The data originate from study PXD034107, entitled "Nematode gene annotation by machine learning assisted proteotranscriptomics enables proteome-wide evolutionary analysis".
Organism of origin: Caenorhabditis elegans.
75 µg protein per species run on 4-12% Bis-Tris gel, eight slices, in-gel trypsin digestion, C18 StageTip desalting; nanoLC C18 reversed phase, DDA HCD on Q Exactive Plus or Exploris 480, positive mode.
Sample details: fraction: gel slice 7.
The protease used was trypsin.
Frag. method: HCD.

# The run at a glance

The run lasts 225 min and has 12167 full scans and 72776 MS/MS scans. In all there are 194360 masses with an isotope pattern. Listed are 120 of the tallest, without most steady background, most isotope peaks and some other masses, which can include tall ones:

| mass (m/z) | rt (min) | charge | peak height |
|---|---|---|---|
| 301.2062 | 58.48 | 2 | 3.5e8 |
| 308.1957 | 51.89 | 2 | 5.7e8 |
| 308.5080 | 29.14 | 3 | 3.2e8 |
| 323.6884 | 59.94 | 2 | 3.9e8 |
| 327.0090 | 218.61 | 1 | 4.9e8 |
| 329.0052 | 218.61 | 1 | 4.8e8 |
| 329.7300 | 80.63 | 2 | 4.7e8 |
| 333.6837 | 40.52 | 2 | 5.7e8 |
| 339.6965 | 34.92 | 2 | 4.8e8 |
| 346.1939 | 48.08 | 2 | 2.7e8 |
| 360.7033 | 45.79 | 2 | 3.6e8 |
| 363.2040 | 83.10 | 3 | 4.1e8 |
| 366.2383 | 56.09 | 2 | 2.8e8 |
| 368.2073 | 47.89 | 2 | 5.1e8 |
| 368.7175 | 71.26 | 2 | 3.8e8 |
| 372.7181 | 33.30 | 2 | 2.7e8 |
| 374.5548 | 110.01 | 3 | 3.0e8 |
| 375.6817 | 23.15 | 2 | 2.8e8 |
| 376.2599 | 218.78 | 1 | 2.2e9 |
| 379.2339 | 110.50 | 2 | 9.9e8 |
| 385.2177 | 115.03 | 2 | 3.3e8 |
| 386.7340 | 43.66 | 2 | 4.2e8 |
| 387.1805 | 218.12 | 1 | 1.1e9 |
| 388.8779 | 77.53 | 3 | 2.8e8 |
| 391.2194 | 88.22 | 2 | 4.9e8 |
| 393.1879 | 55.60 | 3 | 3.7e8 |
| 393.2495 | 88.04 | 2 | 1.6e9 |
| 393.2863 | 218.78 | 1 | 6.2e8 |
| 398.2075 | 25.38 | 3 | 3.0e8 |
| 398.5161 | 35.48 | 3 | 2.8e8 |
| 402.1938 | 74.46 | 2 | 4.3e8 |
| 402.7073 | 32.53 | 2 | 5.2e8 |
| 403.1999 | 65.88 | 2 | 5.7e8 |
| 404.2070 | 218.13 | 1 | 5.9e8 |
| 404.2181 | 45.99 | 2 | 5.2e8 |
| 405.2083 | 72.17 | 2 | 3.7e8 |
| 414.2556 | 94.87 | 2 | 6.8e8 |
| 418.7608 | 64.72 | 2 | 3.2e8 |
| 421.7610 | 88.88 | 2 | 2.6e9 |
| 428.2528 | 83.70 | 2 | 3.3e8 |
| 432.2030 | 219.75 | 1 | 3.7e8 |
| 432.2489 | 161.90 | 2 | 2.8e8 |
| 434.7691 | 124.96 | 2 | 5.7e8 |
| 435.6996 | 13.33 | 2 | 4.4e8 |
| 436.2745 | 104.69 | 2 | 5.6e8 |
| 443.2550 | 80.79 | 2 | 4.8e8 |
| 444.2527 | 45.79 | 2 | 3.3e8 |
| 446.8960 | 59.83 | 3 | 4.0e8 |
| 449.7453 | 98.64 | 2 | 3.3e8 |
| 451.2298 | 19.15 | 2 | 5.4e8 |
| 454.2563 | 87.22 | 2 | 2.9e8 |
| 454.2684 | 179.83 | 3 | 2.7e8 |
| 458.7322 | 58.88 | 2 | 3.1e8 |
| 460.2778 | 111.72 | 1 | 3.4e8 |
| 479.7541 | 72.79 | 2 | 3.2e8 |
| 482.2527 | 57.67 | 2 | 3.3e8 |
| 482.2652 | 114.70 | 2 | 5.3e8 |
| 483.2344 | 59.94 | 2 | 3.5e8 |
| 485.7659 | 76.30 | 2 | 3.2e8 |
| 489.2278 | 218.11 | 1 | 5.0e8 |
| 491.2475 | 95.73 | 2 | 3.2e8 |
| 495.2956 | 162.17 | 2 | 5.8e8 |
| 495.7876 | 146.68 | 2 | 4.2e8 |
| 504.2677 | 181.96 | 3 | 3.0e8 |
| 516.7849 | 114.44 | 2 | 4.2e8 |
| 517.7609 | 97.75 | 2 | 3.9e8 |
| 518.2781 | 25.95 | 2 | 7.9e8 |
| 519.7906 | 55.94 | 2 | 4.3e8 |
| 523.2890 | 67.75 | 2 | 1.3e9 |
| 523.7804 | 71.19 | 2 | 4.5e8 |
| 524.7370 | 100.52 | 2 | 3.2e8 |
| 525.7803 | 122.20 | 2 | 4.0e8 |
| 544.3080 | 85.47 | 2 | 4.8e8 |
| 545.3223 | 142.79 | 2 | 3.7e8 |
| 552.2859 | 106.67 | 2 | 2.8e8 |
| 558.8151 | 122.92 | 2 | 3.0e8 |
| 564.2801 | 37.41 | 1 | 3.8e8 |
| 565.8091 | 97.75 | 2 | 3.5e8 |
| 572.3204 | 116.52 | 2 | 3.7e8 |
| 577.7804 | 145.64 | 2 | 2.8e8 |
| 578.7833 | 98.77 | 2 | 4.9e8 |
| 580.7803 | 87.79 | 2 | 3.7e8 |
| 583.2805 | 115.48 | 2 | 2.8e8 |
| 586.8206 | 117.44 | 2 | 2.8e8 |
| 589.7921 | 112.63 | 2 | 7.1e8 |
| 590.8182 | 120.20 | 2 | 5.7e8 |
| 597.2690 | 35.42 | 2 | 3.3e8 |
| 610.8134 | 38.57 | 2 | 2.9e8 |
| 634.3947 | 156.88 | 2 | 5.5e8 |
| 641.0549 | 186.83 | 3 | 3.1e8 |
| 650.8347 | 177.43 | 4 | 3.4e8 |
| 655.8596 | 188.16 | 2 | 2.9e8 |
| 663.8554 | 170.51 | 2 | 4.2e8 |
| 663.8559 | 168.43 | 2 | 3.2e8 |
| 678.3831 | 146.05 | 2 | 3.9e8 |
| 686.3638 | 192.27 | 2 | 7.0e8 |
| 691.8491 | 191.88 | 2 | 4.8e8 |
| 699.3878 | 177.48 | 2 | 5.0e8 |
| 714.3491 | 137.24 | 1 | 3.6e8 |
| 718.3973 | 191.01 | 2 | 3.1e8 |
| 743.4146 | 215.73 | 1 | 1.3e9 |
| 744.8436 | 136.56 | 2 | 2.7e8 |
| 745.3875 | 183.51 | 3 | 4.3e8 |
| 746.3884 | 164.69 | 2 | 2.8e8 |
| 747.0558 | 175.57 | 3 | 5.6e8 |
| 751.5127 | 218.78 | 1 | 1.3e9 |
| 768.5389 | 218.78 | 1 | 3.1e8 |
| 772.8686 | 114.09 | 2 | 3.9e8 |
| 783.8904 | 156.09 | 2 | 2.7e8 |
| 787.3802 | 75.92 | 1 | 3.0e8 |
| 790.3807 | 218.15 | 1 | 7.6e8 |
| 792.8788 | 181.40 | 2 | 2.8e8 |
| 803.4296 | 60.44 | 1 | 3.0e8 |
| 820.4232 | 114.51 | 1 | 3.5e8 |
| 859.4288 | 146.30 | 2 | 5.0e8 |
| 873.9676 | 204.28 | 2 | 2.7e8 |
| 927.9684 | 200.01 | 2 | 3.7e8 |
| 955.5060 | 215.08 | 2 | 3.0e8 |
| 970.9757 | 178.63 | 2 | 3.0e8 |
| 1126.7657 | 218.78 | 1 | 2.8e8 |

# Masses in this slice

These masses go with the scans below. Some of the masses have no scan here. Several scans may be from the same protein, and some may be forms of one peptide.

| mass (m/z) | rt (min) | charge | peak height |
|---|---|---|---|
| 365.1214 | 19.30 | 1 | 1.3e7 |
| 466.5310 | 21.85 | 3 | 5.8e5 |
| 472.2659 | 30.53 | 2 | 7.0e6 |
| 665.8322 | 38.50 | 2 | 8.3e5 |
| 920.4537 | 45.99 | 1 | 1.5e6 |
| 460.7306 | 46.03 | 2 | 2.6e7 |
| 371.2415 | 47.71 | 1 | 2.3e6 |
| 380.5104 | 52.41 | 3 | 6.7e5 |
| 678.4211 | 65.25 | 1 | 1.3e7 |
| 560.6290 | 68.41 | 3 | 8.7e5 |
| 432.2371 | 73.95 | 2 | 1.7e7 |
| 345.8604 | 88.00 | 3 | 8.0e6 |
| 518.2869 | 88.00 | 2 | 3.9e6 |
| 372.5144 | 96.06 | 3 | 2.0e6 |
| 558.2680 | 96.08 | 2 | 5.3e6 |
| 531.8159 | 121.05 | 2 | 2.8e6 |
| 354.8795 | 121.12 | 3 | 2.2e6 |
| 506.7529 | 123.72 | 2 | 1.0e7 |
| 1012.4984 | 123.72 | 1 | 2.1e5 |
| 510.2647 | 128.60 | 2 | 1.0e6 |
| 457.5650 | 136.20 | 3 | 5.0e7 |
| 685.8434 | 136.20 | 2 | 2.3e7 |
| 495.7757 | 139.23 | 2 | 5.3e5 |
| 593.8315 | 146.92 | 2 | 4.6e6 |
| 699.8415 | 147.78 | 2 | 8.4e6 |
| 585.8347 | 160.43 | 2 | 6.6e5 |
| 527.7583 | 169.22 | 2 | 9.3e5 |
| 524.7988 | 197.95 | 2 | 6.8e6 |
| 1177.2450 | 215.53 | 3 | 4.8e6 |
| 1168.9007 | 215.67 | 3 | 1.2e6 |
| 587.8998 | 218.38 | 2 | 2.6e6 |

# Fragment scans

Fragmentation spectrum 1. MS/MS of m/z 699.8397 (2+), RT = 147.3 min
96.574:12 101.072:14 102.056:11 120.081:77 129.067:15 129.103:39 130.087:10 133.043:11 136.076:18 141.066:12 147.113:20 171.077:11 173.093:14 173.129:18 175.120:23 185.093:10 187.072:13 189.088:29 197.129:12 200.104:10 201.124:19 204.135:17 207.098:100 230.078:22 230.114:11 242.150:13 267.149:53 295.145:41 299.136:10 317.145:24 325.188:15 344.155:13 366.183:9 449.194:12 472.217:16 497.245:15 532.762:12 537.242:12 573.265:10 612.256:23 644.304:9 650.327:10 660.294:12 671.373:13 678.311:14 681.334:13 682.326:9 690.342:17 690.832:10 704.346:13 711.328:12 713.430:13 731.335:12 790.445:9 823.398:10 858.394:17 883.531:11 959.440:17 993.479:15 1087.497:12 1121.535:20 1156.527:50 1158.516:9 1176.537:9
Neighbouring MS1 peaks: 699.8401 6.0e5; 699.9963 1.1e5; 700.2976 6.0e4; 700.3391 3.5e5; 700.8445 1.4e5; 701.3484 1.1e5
Top candidate: FFAGNLASGGAAGATS [99%]
Protein: ADP/ATP translocase (ant-1.4, G5EFU2, Caenorhabditis elegans)
Fragment matches: 207.098 y2; 678.311 y9; 295.145 b2; 366.183 b3; 537.242 b5; 650.327 b6; 993.479 b11; 1121.535 b13; 189.088 y2-H2O; 317.145 y4-H2O; 573.265 y8-H2O; 660.294 y9-H2O; 731.335 y10-H2O; 959.440 y12-NH3; 1087.497 y14-NH3; 704.346 b7-NH3; 267.149 a2; 690.832 prec-H2O²⁺; 101.072 internal AG-CO; 129.067 internal AG; 173.093 internal AT; 200.104 internal GAA; 230.114 internal GAT; 120.081 F immonium

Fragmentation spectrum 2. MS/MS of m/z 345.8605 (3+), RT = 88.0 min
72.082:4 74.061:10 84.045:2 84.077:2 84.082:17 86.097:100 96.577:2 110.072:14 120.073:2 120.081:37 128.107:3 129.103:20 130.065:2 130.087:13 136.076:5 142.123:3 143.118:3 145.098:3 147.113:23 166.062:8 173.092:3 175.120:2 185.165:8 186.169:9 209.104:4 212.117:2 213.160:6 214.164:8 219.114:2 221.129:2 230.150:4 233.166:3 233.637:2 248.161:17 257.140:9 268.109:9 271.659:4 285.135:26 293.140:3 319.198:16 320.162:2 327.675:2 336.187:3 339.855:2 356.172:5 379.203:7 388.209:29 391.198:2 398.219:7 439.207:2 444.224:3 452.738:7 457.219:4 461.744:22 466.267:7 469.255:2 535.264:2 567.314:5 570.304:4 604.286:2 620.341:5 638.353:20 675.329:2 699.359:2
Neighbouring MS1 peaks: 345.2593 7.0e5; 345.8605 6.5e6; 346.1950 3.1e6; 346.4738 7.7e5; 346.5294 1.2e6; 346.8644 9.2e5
Top candidate: LFHATFATK [99%]
Protein: Probable enoyl-CoA hydratase, mitochondrial (ech-6, P34559, Caenorhabditis elegans)
Fragment matches: 147.113 y1; 74.061 y1²⁺; 248.161 y2; 319.198 y3; 466.267 y4; 233.637 y4²⁺; 567.314 y5; 638.353 y6; 388.209 y7²⁺; 461.744 y8²⁺; 398.219 b3; 469.255 b4; 570.304 b5; 129.103 y1-H2O; 130.087 y1-NH3; 230.150 y2-H2O; 620.341 y6-H2O; 379.203 y7-H2O²⁺; 452.738 y8-H2O²⁺; 699.359 b6-H2O; 233.166 a2; 339.855 prec-H2O³⁺; 145.098 internal AT-CO; 173.092 internal AT; 209.104 internal HA; 219.114 internal FA; 257.140 internal FH-CO; 285.135 internal FH; 320.162 internal ATF; 356.172 internal FHA; 391.198 internal ATFA; 457.219 internal FHAT; 84.082 K-NH3 immonium; 86.097 L/I immonium; 110.072 H immonium; 120.081 F immonium

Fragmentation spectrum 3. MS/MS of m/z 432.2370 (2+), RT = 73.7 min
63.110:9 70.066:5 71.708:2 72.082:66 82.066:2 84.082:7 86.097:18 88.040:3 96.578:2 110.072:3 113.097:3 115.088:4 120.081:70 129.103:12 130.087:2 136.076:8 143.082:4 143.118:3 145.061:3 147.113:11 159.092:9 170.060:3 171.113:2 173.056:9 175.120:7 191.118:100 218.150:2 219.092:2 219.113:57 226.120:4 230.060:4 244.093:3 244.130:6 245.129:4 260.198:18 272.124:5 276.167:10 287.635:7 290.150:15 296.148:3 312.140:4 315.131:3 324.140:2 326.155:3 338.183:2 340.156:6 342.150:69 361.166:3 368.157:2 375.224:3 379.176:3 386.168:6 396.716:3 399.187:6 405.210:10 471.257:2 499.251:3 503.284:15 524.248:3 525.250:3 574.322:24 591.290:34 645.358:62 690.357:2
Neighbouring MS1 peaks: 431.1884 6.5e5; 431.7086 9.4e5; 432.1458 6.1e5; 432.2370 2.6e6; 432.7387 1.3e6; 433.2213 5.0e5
Top candidate: AFAAGADIK [99%]
Protein: Probable enoyl-CoA hydratase, mitochondrial (ech-6, P34559, Caenorhabditis elegans)
Fragment matches: 147.113 y1; 260.198 y2; 375.224 y3; 503.284 y5; 574.322 y6; 645.358 y7; 396.716 y8²⁺; 219.113 b2; 290.150 b3; 129.103 y1-H2O; 130.087 y1-NH3; 191.118 a2; 115.088 internal AA-CO; 143.082 internal AA; 244.093 internal GAD; 315.131 internal AGAD; 84.082 K-NH3 immonium; 86.097 L/I immonium; 88.040 D immonium; 120.081 F immonium

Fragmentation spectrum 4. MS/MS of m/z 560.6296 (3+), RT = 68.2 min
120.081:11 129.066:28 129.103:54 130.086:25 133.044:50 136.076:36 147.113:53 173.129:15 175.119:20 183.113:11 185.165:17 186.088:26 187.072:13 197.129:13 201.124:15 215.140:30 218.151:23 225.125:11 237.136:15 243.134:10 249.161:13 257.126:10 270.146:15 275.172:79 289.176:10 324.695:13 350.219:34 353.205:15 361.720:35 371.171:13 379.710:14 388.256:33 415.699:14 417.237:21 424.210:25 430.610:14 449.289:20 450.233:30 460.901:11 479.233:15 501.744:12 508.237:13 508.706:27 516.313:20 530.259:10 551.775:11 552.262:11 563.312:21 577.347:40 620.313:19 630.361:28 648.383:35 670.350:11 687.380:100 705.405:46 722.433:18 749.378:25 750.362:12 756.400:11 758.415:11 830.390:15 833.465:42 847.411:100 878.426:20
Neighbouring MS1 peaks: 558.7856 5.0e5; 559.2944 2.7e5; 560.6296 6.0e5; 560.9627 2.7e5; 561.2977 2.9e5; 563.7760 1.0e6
Top candidate: IVHVQAGQC(cam)GNQIGAK [99%]
Protein: Tubulin beta chain (ben-1, Q18817, Caenorhabditis elegans)
Fragment matches: 147.113 y1; 218.151 y2; 275.172 y3; 388.256 y4; 516.313 y5; 630.361 y6; 687.380 y7; 847.411 y8; 424.210 y8²⁺; 552.262 y11²⁺; 350.219 b3; 449.289 b4; 577.347 b5; 289.176 b5²⁺; 648.383 b6; 324.695 b6²⁺; 705.405 b7; 353.205 b7²⁺; 833.465 b8; 417.237 b8²⁺; 129.103 y1-H2O; 130.086 y1-NH3; 201.124 y2-NH3; 670.350 y7-NH3; 830.390 y8-NH3; 415.699 y8-NH3²⁺; 508.237 y10-NH3²⁺; 185.165 a2; 129.066 internal AG; 186.088 internal GQ; 237.136 internal VH; 257.126 internal QAG; 133.044 C(cam) immonium

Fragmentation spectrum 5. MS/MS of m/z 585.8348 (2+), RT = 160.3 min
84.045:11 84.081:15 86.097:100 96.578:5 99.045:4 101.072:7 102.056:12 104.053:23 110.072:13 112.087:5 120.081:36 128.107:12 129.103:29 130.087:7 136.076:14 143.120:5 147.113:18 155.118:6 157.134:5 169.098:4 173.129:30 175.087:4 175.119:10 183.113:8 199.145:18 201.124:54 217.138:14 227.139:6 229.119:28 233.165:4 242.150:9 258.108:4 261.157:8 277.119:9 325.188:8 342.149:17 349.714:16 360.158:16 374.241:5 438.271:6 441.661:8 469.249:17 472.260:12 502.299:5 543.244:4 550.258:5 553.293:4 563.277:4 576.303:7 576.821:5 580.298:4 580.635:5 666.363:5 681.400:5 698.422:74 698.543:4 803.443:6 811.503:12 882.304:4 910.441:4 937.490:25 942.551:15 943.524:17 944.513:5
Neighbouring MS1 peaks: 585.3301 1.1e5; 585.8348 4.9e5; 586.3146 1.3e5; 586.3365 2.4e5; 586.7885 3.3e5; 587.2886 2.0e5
Top candidate: EVMLPVQLNK [99%]
Protein: RNA-binding protein Musashi homolog 1 (msi-1, G5EFS2, Caenorhabditis elegans)
Fragment matches: 147.113 y1; 261.157 y2; 374.241 y3; 502.299 y4; 698.422 y6; 349.714 y6²⁺; 811.503 y7; 942.551 y8; 229.119 b2; 360.158 b3; 129.103 y1-H2O; 130.087 y1-NH3; 681.400 y6-NH3; 342.149 b3-H2O; 102.056 a1; 201.124 a2; 576.821 prec-H2O²⁺; 242.150 internal QL; 325.188 internal PVQ; 438.271 internal LPVQ; 84.045 E-H2O immonium; 84.081 K-NH3 immonium; 86.097 L/I immonium; 101.072 Q immonium; 104.053 M immonium

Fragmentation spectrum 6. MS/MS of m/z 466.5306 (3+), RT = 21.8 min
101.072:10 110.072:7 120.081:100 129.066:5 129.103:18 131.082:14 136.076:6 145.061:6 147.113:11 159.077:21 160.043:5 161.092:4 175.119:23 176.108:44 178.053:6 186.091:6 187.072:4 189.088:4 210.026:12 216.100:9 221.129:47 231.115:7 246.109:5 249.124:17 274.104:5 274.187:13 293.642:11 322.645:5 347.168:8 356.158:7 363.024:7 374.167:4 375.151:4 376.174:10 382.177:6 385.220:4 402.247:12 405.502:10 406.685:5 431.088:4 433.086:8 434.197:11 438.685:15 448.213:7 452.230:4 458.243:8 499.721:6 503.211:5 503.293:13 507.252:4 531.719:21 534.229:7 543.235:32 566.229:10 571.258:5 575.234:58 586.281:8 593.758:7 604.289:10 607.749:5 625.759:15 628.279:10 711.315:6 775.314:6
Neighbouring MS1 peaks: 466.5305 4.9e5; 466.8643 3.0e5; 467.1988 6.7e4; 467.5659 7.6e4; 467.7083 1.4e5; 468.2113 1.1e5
Top candidate: FSTGETM(ox)GHSGDR [70%]; alternatively FTSGETM(ox)GHSGDR [30%]
Two adjacent residues could be the other way round.
Protein: Probable 3-ketoacyl-CoA thiolase (hadb-1, P34255, Caenorhabditis elegans), if the peptide is right
Fragment matches (first sequence): 175.119 y1; 347.168 y3; 434.197 y4; 571.258 y5; 628.279 y6; 775.314 y7; 438.685 y8²⁺; 503.211 y9²⁺; 531.719 y10²⁺; 625.759 y12²⁺; 711.315 y7-CH4SO; 406.685 y8-CH4SO²⁺; 499.721 y10-CH4SO²⁺; 593.758 y12-CH4SO²⁺; 246.109 internal STG; 375.151 internal STGE; 110.072 H immonium; 120.081 F immonium

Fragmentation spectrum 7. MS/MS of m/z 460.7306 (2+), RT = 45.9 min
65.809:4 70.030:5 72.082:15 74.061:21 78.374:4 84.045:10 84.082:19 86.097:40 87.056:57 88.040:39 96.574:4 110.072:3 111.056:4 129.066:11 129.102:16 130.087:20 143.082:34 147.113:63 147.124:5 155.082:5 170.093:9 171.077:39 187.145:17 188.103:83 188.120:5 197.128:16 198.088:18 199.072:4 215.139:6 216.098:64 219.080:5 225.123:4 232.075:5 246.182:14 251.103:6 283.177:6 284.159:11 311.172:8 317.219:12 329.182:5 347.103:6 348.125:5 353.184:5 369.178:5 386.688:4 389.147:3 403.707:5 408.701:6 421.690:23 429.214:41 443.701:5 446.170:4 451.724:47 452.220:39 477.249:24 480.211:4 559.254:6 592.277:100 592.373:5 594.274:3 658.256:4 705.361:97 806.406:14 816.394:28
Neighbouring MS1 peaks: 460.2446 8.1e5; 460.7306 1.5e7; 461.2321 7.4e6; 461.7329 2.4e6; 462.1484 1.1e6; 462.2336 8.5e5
Top candidate: NTLDC(cam)AVK [99%]
Protein: ADP/ATP translocase (ant-1.4, G5EFU2, Caenorhabditis elegans)
Fragment matches: 147.113 y1; 246.182 y2; 317.219 y3; 477.249 y4; 592.277 y5; 705.361 y6; 353.184 y6²⁺; 806.406 y7; 403.707 y7²⁺; 216.098 b2; 329.182 b3; 129.102 y1-H2O; 130.087 y1-NH3; 198.088 b2-H2O; 199.072 b2-NH3; 311.172 b3-H2O; 658.256 b6-NH3; 87.056 a1; 188.103 a2; 451.724 prec-H2O²⁺; 452.220 prec-NH3²⁺; 187.145 internal TL-CO; 197.128 internal TL-H2O; 215.139 internal TL; 232.075 internal C(cam)A; 347.103 internal DC(cam)A; 389.147 internal LDC(cam); 446.170 internal DC(cam)AV; 72.082 V immonium; 74.061 T immonium; 84.082 K-NH3 immonium; 86.097 L/I immonium; 88.040 D immonium

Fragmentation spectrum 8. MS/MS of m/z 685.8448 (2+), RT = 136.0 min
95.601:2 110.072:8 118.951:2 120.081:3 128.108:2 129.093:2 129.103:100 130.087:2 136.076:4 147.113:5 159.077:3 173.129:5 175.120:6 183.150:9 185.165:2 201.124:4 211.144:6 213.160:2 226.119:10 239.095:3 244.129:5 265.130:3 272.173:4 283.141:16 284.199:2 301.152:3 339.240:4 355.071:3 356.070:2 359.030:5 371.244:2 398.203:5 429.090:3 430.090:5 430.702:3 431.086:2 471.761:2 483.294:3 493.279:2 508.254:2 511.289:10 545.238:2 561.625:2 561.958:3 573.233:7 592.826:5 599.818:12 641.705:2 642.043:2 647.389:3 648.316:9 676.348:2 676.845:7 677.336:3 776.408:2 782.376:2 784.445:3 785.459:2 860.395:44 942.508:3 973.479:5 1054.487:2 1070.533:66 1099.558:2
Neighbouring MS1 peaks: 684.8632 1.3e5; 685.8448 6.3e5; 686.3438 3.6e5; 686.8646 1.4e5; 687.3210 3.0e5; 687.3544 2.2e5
Top candidate: GDKPIPDYFYR [99%]
Protein: Probable NADH dehydrogenase [ubiquinone] 1 beta subcomplex subunit 2, mitochondrial (ndub-2, Q20412, Caenorhabditis elegans)
Fragment matches: 175.120 y1; 648.316 y4; 860.395 y6; 430.702 y6²⁺; 973.479 y7; 1070.533 y8; 599.818 y9²⁺; 301.152 b3; 398.203 b4; 511.289 b5; 283.141 b3-H2O; 493.279 b5-H2O; 508.254 b9-H2O²⁺; 483.294 a5; 677.336 prec-NH3²⁺; 183.150 internal PI-CO; 211.144 internal PI; 244.129 internal DK; 339.240 internal KPI; 120.081 F immonium; 136.076 Y immonium

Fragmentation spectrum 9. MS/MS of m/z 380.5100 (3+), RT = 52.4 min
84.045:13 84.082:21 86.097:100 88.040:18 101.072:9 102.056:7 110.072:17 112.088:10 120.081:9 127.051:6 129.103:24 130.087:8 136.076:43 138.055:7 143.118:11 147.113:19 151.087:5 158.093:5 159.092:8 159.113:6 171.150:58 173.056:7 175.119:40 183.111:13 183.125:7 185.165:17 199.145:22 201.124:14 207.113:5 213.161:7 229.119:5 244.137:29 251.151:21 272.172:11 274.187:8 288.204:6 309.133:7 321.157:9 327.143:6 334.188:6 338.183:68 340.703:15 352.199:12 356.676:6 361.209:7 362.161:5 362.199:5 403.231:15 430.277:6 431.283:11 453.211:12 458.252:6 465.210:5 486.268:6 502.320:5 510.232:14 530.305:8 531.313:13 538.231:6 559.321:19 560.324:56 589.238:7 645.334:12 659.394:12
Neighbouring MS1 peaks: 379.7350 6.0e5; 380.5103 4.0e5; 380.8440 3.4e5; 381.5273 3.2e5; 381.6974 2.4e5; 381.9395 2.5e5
Top candidate: LHTYDGDYR [99%]
Protein: Probable NADH dehydrogenase [ubiquinone] 1 beta subcomplex subunit 2, mitochondrial (ndub-2, Q20412, Caenorhabditis elegans)
Fragment matches: 175.119 y1; 338.183 y2; 453.211 y3; 510.232 y4; 251.151 b2; 352.199 b3; 158.093 y1-NH3; 321.157 y2-NH3; 334.188 b3-H2O; 86.097 L/I immonium; 88.040 D immonium; 110.072 H immonium; 112.088 R-NH3 immonium; 136.076 Y immonium

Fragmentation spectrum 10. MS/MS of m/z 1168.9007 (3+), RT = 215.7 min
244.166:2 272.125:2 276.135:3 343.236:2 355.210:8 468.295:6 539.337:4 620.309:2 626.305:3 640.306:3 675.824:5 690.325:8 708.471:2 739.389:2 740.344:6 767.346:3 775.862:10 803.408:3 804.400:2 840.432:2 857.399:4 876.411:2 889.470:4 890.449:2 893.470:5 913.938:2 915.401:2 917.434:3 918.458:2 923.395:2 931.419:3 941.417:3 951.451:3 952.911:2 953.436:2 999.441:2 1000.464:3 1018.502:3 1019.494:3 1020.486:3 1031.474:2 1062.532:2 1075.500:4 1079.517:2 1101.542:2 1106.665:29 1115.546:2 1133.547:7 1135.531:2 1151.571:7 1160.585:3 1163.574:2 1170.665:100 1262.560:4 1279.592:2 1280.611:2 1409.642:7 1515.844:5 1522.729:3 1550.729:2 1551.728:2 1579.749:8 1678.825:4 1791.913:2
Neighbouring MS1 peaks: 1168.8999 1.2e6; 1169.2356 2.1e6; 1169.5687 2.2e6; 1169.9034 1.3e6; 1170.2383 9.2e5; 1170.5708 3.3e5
Top candidate: FQSSAVM(ox)ALQEAAEAYLVGLFEDTNLC(triox)AIHAK [90%]
Protein: a variant or close relative of Histone H3 (his-2, P08898, Caenorhabditis elegans)
Fragment matches: 355.210 y3; 468.295 y4; 539.337 y5; 690.325 y6; 803.408 y7; 917.434 y8; 1018.502 y9; 1133.547 y10; 1262.560 y11; 1409.642 y12; 1522.729 y13; 1579.749 y14; 1678.825 y15; 1791.913 y16; 276.135 b2; 620.309 b6; 767.346 b7; 951.451 b9; 1079.517 b10; 1279.592 b12; 1550.729 b15; 272.125 internal EAA; 1551.728 b15 iso1

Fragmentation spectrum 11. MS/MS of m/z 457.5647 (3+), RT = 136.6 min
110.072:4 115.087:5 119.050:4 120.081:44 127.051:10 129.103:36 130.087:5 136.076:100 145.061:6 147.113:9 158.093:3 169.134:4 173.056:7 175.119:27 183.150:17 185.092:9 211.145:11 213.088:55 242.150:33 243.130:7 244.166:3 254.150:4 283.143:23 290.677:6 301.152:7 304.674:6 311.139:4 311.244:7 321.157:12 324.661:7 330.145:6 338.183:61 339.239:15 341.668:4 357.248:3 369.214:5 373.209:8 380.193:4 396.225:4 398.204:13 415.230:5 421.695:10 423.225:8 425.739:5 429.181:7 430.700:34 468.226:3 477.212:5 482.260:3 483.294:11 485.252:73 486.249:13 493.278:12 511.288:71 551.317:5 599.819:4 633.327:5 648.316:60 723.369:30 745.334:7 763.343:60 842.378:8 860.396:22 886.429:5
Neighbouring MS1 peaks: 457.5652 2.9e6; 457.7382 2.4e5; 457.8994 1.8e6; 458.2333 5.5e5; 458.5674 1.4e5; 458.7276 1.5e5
The same neutral mass as scan 8, at another charge. Shared peaks include that scan's b3, b4, b5, y1, y4, y6, y6²⁺ and y9²⁺.
Top candidate: GDKPIPDYFYR [99%]
Protein: Probable NADH dehydrogenase [ubiquinone] 1 beta subcomplex subunit 2, mitochondrial (ndub-2, Q20412, Caenorhabditis elegans)
Fragment matches: 175.119 y1; 338.183 y2; 485.252 y3; 243.130 y3²⁺; 648.316 y4; 324.661 y4²⁺; 763.343 y5; 860.396 y6; 430.700 y6²⁺; 599.819 y9²⁺; 173.056 b2; 301.152 b3; 398.204 b4; 511.288 b5; 304.674 b6²⁺; 723.369 b7; 886.429 b8; 158.093 y1-NH3; 321.157 y2-NH3; 468.226 y3-NH3; 745.334 y5-H2O; 842.378 y6-H2O; 421.695 y6-H2O²⁺; 283.143 b3-H2O; 380.193 b4-H2O; 493.278 b5-H2O; 145.061 a2; 483.294 a5; 183.150 internal PI-CO; 185.092 internal PD-CO; 211.145 internal PI; 213.088 internal PD; 311.139 internal YF; 339.239 internal KPI; 423.225 internal PIPD; 120.081 F immonium; 136.076 Y immonium

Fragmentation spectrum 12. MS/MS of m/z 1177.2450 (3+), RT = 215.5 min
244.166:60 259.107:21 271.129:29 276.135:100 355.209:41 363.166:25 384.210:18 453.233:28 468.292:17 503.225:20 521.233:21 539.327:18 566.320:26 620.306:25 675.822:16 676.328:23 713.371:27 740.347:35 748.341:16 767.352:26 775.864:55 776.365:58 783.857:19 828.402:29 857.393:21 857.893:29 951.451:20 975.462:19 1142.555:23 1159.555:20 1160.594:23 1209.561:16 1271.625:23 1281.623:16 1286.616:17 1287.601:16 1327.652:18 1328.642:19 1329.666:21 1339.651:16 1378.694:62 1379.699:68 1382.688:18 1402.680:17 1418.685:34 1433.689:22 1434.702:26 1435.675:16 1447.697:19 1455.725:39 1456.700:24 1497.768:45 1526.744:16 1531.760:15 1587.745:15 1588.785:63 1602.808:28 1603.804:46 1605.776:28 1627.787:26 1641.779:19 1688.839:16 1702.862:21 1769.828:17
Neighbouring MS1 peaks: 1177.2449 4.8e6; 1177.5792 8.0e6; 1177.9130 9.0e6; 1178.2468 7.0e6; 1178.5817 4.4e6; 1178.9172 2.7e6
Top candidate: none found

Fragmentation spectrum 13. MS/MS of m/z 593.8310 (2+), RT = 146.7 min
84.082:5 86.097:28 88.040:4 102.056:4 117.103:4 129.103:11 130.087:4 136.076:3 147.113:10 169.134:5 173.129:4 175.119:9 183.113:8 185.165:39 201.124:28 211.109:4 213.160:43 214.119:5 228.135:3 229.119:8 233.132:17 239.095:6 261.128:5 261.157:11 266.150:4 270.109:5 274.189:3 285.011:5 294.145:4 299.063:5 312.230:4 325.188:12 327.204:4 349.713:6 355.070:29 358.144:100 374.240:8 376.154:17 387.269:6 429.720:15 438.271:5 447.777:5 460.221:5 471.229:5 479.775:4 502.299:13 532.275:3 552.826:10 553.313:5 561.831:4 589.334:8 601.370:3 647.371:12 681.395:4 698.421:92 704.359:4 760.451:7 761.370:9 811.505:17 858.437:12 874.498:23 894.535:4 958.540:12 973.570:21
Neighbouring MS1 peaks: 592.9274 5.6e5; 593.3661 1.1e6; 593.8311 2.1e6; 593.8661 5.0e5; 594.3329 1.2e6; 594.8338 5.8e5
Against scan 5, this peptide measures about 15.99 Da heavier. Recurring here: scan 5's b2, y1, y2, y3, y4, y6, y6²⁺ and y7. Moved by the same mass: that scan's b3 to 376.154, y8 to 958.540.
Top candidate: EVM(ox)LPVQLNK [99%]
Protein: RNA-binding protein Musashi homolog 1 (msi-1, G5EFS2, Caenorhabditis elegans)
Fragment matches: 147.113 y1; 261.157 y2; 374.240 y3; 502.299 y4; 601.370 y5; 698.421 y6; 349.713 y6²⁺; 811.505 y7; 958.540 y8; 479.775 y8²⁺; 229.119 b2; 376.154 b3; 129.103 y1-H2O; 130.087 y1-NH3; 681.395 y6-NH3; 447.777 y8-CH4SO²⁺; 211.109 b2-H2O; 358.144 b3-H2O; 471.229 b4-H2O; 102.056 a1; 201.124 a2; 561.831 prec-CH4SO²⁺; 228.135 internal VQ; 233.132 internal M(ox)L-CO; 261.128 internal M(ox)L; 325.188 internal PVQ; 438.271 internal LPVQ; 84.082 K-NH3 immonium; 86.097 L/I immonium

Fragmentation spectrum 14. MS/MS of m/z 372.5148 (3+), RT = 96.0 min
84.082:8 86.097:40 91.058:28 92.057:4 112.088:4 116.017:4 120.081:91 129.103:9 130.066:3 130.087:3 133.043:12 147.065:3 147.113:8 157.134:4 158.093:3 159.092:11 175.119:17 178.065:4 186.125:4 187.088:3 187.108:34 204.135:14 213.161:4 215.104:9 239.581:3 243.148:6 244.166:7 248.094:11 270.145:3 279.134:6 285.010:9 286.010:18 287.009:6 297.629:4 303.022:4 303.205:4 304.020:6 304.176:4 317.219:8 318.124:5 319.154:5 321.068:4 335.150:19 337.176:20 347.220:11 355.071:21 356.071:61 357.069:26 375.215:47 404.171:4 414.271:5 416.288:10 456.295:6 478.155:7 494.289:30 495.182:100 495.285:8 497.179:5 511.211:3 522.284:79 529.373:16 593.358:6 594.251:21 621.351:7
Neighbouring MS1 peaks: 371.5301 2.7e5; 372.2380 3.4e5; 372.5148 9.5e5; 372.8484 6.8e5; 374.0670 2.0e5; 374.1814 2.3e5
Top candidate: RFAFVC(cam)C(cam)R [99%]
Protein: Small ribosomal subunit protein uS13 (rps-18, O18240, Caenorhabditis elegans)
Fragment matches: 175.119 y1; 335.150 y2; 495.182 y3; 248.094 y3²⁺; 594.251 y4; 297.629 y4²⁺; 304.176 b2; 375.215 b3; 522.284 b4; 621.351 b5; 158.093 y1-NH3; 318.124 y2-NH3; 478.155 y3-NH3; 239.581 y3-NH3²⁺; 347.220 a3; 494.289 a4; 593.358 a5; 321.068 internal C(cam)C(cam); 112.088 R-NH3 immonium; 120.081 F immonium; 133.043 C(cam) immonium

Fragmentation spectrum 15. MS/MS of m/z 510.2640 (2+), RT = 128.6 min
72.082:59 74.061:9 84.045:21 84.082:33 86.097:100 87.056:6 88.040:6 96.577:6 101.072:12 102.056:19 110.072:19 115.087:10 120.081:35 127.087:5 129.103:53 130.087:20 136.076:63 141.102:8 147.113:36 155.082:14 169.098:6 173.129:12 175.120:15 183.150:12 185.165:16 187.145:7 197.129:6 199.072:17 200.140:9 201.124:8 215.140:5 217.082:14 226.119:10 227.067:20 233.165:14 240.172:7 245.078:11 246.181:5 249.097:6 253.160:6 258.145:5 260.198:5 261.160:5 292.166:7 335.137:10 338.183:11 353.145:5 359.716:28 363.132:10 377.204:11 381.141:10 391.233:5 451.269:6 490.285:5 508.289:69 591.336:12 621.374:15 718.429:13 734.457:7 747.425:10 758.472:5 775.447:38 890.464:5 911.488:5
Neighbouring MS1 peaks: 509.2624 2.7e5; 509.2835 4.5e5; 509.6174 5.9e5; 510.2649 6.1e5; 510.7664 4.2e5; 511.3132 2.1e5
Top candidate: (ac)-SDGPIGLYR [80%]; alternatively none of these [20%]
Protein: ADP/ATP translocase (ant-1.4, G5EFU2, Caenorhabditis elegans), if the peptide is right
Fragment matches: 175.120 y1; 338.183 y2; 451.269 y3; 508.289 y4; 621.374 y5; 718.429 y6; 359.716 y6²⁺; 775.447 y7; 245.078 b2; 227.067 b2-H2O; 381.141 b4-H2O; 102.056 a1; 217.082 a2; 127.087 internal GP-CO; 155.082 internal GP; 86.097 L/I immonium; 88.040 D immonium; 136.076 Y immonium

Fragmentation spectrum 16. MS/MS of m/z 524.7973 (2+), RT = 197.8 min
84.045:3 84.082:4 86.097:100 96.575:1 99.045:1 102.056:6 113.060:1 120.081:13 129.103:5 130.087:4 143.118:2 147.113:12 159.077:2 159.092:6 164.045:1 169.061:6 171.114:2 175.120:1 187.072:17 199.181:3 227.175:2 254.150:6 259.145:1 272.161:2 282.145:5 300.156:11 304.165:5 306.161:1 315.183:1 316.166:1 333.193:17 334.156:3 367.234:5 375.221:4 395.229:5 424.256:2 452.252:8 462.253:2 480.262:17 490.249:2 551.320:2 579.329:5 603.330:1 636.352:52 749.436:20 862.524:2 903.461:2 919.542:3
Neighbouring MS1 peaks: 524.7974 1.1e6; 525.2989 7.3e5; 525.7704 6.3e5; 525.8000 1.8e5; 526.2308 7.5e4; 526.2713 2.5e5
Top candidate: EGLLGVFWK [99%]
Protein: Protein kish (popl-7, A0A2K5ATW7, Caenorhabditis elegans)
Fragment matches: 147.113 y1; 333.193 y2; 480.262 y3; 579.329 y4; 636.352 y5; 749.436 y6; 375.221 y6²⁺; 862.524 y7; 919.542 y8; 187.072 b2; 300.156 b3; 129.103 y1-H2O; 130.087 y1-NH3; 315.183 y2-H2O; 316.166 y2-NH3; 462.253 y3-H2O; 169.061 b2-H2O; 282.145 b3-H2O; 395.229 b4-H2O; 452.252 b5-H2O; 551.320 b6-H2O; 102.056 a1; 159.077 a2; 272.161 a3; 143.118 internal GL-CO; 171.114 internal GL; 199.181 internal LL-CO; 227.175 internal LL; 304.165 internal GVF; 306.161 internal FW-CO; 334.156 internal FW; 490.249 internal GVFW; 84.045 E-H2O immonium; 84.082 K-NH3 immonium; 86.097 L/I immonium; 120.081 F immonium; 159.092 W immonium

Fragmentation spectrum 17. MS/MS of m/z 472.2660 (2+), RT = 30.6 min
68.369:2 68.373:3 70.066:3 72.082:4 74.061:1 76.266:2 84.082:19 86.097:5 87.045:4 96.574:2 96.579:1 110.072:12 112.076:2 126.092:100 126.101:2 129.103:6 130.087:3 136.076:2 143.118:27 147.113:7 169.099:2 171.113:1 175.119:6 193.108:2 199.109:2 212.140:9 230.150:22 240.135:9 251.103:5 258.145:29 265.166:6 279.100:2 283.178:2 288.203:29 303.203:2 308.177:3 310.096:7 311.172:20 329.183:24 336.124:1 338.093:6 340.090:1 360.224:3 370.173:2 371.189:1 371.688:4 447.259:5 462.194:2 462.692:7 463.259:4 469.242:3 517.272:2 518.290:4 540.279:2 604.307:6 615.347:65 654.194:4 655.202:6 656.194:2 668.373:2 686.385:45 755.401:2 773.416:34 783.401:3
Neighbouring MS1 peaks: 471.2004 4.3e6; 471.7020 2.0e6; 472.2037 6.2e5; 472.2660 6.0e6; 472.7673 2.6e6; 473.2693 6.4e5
Top candidate: (ac)-KSAPASGGVK [60%]; alternatively K(ac)SAPASGGVK [30%]
Localization is not certain.
Protein: Histone H3 (his-2, P08898, Caenorhabditis elegans)
Fragment matches (first sequence): 147.113 y1; 303.203 y3; 360.224 y4; 447.259 y5; 518.290 y6; 615.347 y7; 308.177 y7²⁺; 686.385 y8; 773.416 y9; 171.113 b1; 258.145 b2; 329.183 b3; 129.103 y1-H2O; 130.087 y1-NH3; 668.373 y8-H2O; 755.401 y9-H2O; 240.135 b2-H2O; 311.172 b3-H2O; 143.118 a1; 230.150 a2; 463.259 prec-H2O²⁺; 169.099 internal AP; 370.173 internal PASGG; 469.242 internal PASGGV; 70.066 P immonium; 72.082 V immonium; 84.082 K-NH3 immonium

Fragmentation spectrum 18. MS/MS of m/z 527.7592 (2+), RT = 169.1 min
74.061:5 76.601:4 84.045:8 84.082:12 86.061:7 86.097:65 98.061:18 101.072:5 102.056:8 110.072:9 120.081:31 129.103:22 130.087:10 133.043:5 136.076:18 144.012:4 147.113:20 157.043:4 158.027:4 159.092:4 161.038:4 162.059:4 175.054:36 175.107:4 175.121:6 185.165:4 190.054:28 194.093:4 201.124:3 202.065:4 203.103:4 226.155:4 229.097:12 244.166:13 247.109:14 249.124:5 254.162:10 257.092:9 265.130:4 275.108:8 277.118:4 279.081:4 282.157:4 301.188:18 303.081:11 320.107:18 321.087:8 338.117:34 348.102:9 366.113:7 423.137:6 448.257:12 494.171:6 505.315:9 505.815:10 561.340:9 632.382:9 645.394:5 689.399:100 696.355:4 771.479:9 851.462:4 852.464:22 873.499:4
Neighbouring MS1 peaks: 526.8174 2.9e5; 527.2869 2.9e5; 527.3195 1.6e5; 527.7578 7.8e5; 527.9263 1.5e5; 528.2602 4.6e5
Top candidate: (ac)-C(cam)YGALFGPK [90%]
Protein: Cysteine-rich protein 1 (valv-1, Q17522, Caenorhabditis elegans)
Fragment matches: 147.113 y1; 244.166 y2; 301.188 y3; 448.257 y4; 561.340 y5; 632.382 y6; 689.399 y7; 852.464 y8; 366.113 b2; 423.137 b3; 494.171 b4; 129.103 y1-H2O; 130.087 y1-NH3; 226.155 y2-H2O; 348.102 b2-H2O; 175.054 a1; 338.117 a2; 84.082 K-NH3 immonium; 86.097 L/I immonium; 120.081 F immonium; 133.043 C(cam) immonium; 136.076 Y immonium

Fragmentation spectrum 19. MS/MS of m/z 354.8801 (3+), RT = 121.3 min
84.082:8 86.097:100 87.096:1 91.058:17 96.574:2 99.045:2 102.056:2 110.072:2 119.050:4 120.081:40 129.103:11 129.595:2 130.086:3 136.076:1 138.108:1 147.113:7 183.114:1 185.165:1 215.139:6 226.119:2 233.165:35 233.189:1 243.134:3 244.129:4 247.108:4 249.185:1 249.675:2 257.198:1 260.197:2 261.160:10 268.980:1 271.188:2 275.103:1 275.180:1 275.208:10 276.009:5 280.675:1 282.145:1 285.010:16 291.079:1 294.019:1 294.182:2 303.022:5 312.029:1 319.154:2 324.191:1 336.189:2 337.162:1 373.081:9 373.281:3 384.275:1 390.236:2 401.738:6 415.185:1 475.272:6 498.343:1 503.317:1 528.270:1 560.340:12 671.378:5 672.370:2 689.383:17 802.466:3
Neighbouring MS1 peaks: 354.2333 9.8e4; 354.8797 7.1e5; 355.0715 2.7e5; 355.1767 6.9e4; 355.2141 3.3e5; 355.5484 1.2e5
Top candidate: IFLEGLDKK [99%]
Protein: a variant or close relative of ADP/ATP translocase (ant-1.4, G5EFU2, Caenorhabditis elegans)
Fragment matches: 147.113 y1; 275.208 y2; 138.108 y2²⁺; 390.236 y3; 503.317 y4; 560.340 y5; 280.675 y5²⁺; 689.383 y6; 802.466 y7; 401.738 y7²⁺; 475.272 y8²⁺; 261.160 b2; 129.103 y1-H2O; 130.086 y1-NH3; 257.198 y2-H2O; 129.595 y2-NH3²⁺; 671.378 y6-H2O; 336.189 y6-H2O²⁺; 233.165 a2; 215.139 internal LE-CO; 243.134 internal LE; 244.129 internal DK; 415.185 internal EGLD; 84.082 K-NH3 immonium; 86.097 L/I immonium; 102.056 E immonium; 120.081 F immonium

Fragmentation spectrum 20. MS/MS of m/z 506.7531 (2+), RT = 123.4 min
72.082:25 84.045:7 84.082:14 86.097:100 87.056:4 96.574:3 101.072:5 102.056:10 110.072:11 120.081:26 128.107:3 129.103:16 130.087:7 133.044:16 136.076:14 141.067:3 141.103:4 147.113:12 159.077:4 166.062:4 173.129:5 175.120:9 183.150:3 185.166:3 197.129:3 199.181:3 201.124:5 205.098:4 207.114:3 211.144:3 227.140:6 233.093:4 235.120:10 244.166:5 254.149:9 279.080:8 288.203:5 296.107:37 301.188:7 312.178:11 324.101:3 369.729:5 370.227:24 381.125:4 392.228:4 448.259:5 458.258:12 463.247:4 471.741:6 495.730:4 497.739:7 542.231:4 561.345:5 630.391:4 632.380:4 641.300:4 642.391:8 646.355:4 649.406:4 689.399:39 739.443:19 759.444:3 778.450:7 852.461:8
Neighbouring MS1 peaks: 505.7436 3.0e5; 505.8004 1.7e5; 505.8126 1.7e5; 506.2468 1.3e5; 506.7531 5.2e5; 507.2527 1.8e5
Compared with scan 18, this peptide measures about 42.01 Da lighter. Shared peaks include scan 18's y1, y2, y3, y4, y5, y6, y7 and y8. Shifted by that mass: scan 18's b2 to 324.101, b3 to 381.125.
Top candidate: C(cam)YGALFGPK [99%]
Protein: Cysteine-rich protein 1 (valv-1, Q17522, Caenorhabditis elegans)
Fragment matches: 147.113 y1; 244.166 y2; 301.188 y3; 448.259 y4; 561.345 y5; 632.380 y6; 689.399 y7; 852.461 y8; 324.101 b2; 381.125 b3; 129.103 y1-H2O; 130.087 y1-NH3; 227.140 y2-NH3; 133.044 a1; 296.107 a2; 497.739 prec-H2O²⁺; 205.098 internal FG; 84.082 K-NH3 immonium; 86.097 L/I immonium; 120.081 F immonium; 136.076 Y immonium

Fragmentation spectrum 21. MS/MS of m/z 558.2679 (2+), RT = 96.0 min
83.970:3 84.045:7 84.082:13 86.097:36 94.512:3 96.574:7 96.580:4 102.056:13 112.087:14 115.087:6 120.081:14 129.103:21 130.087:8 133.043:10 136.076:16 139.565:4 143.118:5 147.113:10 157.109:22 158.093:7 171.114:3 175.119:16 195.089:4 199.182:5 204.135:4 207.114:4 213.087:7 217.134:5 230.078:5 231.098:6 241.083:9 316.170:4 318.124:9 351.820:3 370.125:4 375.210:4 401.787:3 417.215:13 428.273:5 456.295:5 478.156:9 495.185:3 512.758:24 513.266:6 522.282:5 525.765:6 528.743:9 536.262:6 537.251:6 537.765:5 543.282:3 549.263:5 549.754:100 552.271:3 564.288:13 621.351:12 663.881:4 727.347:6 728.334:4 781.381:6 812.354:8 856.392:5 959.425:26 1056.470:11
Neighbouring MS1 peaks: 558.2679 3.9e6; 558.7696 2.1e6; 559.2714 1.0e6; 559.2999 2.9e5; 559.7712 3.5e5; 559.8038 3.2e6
The same neutral mass as scan 14, in a different charge state and at about the same time. The peaks in common include that scan's b3, b4, b5, y1 and y3.
Top candidate: RFAFVC(cam)C(cam)R [99%]
Protein: Small ribosomal subunit protein uS13 (rps-18, O18240, Caenorhabditis elegans)
Fragment matches: 175.119 y1; 495.185 y3; 812.354 y6; 959.425 y7; 375.210 b3; 522.282 b4; 621.351 b5; 781.381 b6; 157.109 y1-H2O; 158.093 y1-NH3; 318.124 y2-NH3; 478.156 y3-NH3; 549.263 prec-H2O²⁺; 549.754 prec-NH3²⁺; 112.087 R-NH3 immonium; 120.081 F immonium; 133.043 C(cam) immonium

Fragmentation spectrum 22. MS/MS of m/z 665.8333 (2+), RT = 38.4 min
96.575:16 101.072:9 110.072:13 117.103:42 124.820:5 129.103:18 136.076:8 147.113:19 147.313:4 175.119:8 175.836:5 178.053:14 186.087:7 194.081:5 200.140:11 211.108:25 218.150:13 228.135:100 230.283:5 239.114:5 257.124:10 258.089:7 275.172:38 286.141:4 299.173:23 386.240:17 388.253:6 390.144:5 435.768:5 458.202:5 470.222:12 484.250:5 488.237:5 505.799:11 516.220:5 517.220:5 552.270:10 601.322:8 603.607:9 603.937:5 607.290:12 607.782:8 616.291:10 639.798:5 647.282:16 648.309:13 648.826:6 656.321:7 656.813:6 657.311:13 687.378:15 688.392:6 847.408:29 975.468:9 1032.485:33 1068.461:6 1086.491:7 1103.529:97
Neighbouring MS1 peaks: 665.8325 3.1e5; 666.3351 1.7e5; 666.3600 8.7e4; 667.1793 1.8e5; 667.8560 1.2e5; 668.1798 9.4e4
Compared with scan 4, the neutral mass is about 349.21 Da lighter. Recurring here: scan 4's y1, y2, y3, y4, y7, y8 and y11²⁺. Moved by the same mass: that scan's b5 to 228.135 (b2 here), b6 to 299.173 (b3 here), b8 to 484.250 (b5 here).
Top candidate: VQAGQC(cam)GNQIGAK [99%]
Protein: Tubulin beta chain (ben-1, Q18817, Caenorhabditis elegans)
Fragment matches: 147.113 y1; 218.150 y2; 275.172 y3; 388.253 y4; 687.378 y7; 847.408 y8; 975.468 y9; 488.237 y9²⁺; 1032.485 y10; 1103.529 y11; 552.270 y11²⁺; 616.291 y12²⁺; 228.135 b2; 299.173 b3; 484.250 b5; 129.103 y1-H2O; 1086.491 y11-NH3; 607.782 y12-NH3²⁺; 211.108 b2-NH3; 200.140 a2; 657.311 prec-NH3²⁺; 186.087 internal GQ; 257.124 internal QAG; 101.072 Q immonium

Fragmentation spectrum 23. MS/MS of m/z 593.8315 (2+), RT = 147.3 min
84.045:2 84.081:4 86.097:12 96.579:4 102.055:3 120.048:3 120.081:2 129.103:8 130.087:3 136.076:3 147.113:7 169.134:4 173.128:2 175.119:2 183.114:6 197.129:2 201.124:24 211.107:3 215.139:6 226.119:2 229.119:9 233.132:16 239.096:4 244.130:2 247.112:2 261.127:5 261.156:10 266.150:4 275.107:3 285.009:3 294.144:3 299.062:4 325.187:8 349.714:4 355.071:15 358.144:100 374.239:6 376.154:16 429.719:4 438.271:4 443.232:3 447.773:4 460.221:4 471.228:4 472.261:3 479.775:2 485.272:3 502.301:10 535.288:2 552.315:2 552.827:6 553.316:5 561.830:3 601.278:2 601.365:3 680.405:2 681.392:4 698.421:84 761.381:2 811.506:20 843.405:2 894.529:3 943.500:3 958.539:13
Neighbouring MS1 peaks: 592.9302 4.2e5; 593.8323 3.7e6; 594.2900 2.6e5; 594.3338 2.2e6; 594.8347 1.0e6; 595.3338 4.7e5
The same precursor as scan 13. Shared peaks include scan 13's y3, y4, y5, y6, y6²⁺, y7, y8 and y8²⁺.
Top candidate: EVM(ox)LPVQLNK [99%]
Protein: RNA-binding protein Musashi homolog 1 (msi-1, G5EFS2, Caenorhabditis elegans)
Fragment matches: 147.113 y1; 261.156 y2; 374.239 y3; 502.301 y4; 601.365 y5; 698.421 y6; 349.714 y6²⁺; 811.506 y7; 958.539 y8; 479.775 y8²⁺; 229.119 b2; 376.154 b3; 129.103 y1-H2O; 130.087 y1-NH3; 244.130 y2-NH3; 485.272 y4-NH3; 681.392 y6-NH3; 447.773 y8-CH4SO²⁺; 211.107 b2-H2O; 358.144 b3-H2O; 471.228 b4-H2O; 102.055 a1; 201.124 a2; 561.830 prec-CH4SO²⁺; 169.134 internal PV-CO; 197.129 internal PV; 233.132 internal M(ox)L-CO; 247.112 internal VM(ox); 261.127 internal M(ox)L; 325.187 internal PVQ; 438.271 internal LPVQ; 552.315 internal PVQLN; 84.045 E-H2O immonium; 84.081 K-NH3 immonium; 86.097 L/I immonium

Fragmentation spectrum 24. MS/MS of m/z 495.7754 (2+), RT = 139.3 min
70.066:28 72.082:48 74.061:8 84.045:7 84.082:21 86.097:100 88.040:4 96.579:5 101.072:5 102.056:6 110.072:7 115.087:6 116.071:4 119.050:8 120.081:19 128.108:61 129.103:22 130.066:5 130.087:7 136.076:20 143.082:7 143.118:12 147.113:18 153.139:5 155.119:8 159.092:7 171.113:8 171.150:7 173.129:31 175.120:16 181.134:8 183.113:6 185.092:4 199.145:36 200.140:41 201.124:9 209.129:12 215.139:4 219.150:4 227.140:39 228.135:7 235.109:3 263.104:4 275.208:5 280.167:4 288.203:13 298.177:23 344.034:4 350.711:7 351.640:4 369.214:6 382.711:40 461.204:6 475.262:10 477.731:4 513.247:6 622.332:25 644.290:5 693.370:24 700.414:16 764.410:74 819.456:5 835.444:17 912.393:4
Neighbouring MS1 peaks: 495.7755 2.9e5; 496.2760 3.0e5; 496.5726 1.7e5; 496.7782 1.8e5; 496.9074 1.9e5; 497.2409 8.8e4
Top candidate: (ac)-LAAAFNVSR [75%]; alternatively none of these [25%]
Protein: Probable 3-ketoacyl-CoA thiolase (hadb-1, P34255, Caenorhabditis elegans), if the peptide is right
Fragment matches: 175.120 y1; 475.262 y4; 622.332 y5; 693.370 y6; 764.410 y7; 382.711 y7²⁺; 835.444 y8; 227.140 b2; 298.177 b3; 369.214 b4; 209.129 b2-H2O; 280.167 b3-H2O; 128.108 a1; 199.145 a2; 115.087 internal AA-CO; 143.082 internal AA; 72.082 V immonium; 86.097 L/I immonium; 120.081 F immonium

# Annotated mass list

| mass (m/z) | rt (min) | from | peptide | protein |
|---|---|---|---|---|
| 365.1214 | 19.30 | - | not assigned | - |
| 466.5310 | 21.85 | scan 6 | FSTGETM(ox)GHSGDR (uncertain) | hadb-1, if the peptide is right |
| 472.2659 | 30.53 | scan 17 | (ac)-KSAPASGGVK (site uncertain) | his-2 |
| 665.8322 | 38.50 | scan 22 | VQAGQC(cam)GNQIGAK | ben-1 |
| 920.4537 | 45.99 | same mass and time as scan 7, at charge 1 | NTLDC(cam)AVK | ant-1.4 |
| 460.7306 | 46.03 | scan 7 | NTLDC(cam)AVK | ant-1.4 |
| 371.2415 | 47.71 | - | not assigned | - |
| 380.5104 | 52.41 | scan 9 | LHTYDGDYR | ndub-2 |
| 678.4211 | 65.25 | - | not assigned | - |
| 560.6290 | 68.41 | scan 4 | IVHVQAGQC(cam)GNQIGAK | ben-1 |
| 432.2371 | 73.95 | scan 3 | AFAAGADIK | ech-6 |
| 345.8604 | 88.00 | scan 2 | LFHATFATK | ech-6 |
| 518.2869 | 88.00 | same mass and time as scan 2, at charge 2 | LFHATFATK | ech-6 |
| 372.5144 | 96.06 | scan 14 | RFAFVC(cam)C(cam)R | rps-18 |
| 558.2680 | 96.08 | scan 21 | RFAFVC(cam)C(cam)R | rps-18 |
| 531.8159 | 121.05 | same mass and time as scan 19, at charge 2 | IFLEGLDKK | a variant or close relative of ant-1.4 |
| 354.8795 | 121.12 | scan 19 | IFLEGLDKK | a variant or close relative of ant-1.4 |
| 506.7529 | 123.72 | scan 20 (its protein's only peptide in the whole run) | C(cam)YGALFGPK | valv-1 (rests on one peptide) |
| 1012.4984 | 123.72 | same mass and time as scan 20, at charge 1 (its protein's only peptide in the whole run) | C(cam)YGALFGPK | valv-1 (rests on one peptide) |
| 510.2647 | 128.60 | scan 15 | (ac)-SDGPIGLYR (uncertain) | ant-1.4, if the peptide is right |
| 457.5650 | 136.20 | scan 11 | GDKPIPDYFYR | ndub-2 |
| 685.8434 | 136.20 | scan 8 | GDKPIPDYFYR | ndub-2 |
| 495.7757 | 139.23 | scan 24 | (ac)-LAAAFNVSR (uncertain) | hadb-1, if the peptide is right |
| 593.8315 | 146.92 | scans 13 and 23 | EVM(ox)LPVQLNK | msi-1 |
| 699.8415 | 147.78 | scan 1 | FFAGNLASGGAAGATS | ant-1.4 |
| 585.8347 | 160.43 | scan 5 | EVMLPVQLNK | msi-1 |
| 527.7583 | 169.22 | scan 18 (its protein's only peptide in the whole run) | (ac)-C(cam)YGALFGPK | valv-1 (rests on one peptide) |
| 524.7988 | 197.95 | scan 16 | EGLLGVFWK | popl-7 |
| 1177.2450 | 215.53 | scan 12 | not assigned | - |
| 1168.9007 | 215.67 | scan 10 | FQSSAVM(ox)ALQEAAEAYLVGLFEDTNLC(triox)AIHAK | a variant or close relative of his-2 |
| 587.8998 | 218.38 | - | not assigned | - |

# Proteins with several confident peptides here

- Scans 1, 7 and 19: 3 peptides of ADP/ATP translocase (ant-1.4, G5EFU2, Caenorhabditis elegans) or of its close relatives. Scan 15 may belong here too.
- Scans 2 and 3: 2 peptides of Probable enoyl-CoA hydratase, mitochondrial (ech-6, P34559, Caenorhabditis elegans). These scans cover residues 91-99 and 260-268 of its 288 residues.
- Scans 4 and 22: 2 peptides of Tubulin beta chain (ben-1, Q18817, Caenorhabditis elegans). These scans cover residues 4-19 of its 444 residues.
- Scans 8, 9 and 11: 2 peptides of Probable NADH dehydrogenase [ubiquinone] 1 beta subcomplex subunit 2, mitochondrial (ndub-2, Q20412, Caenorhabditis elegans). These scans cover residues 59-67 and 73-83 of its 160 residues.
- Scans 10 and 17: 2 peptides of Histone H3 (his-2, P08898, Caenorhabditis elegans) or of its close relatives.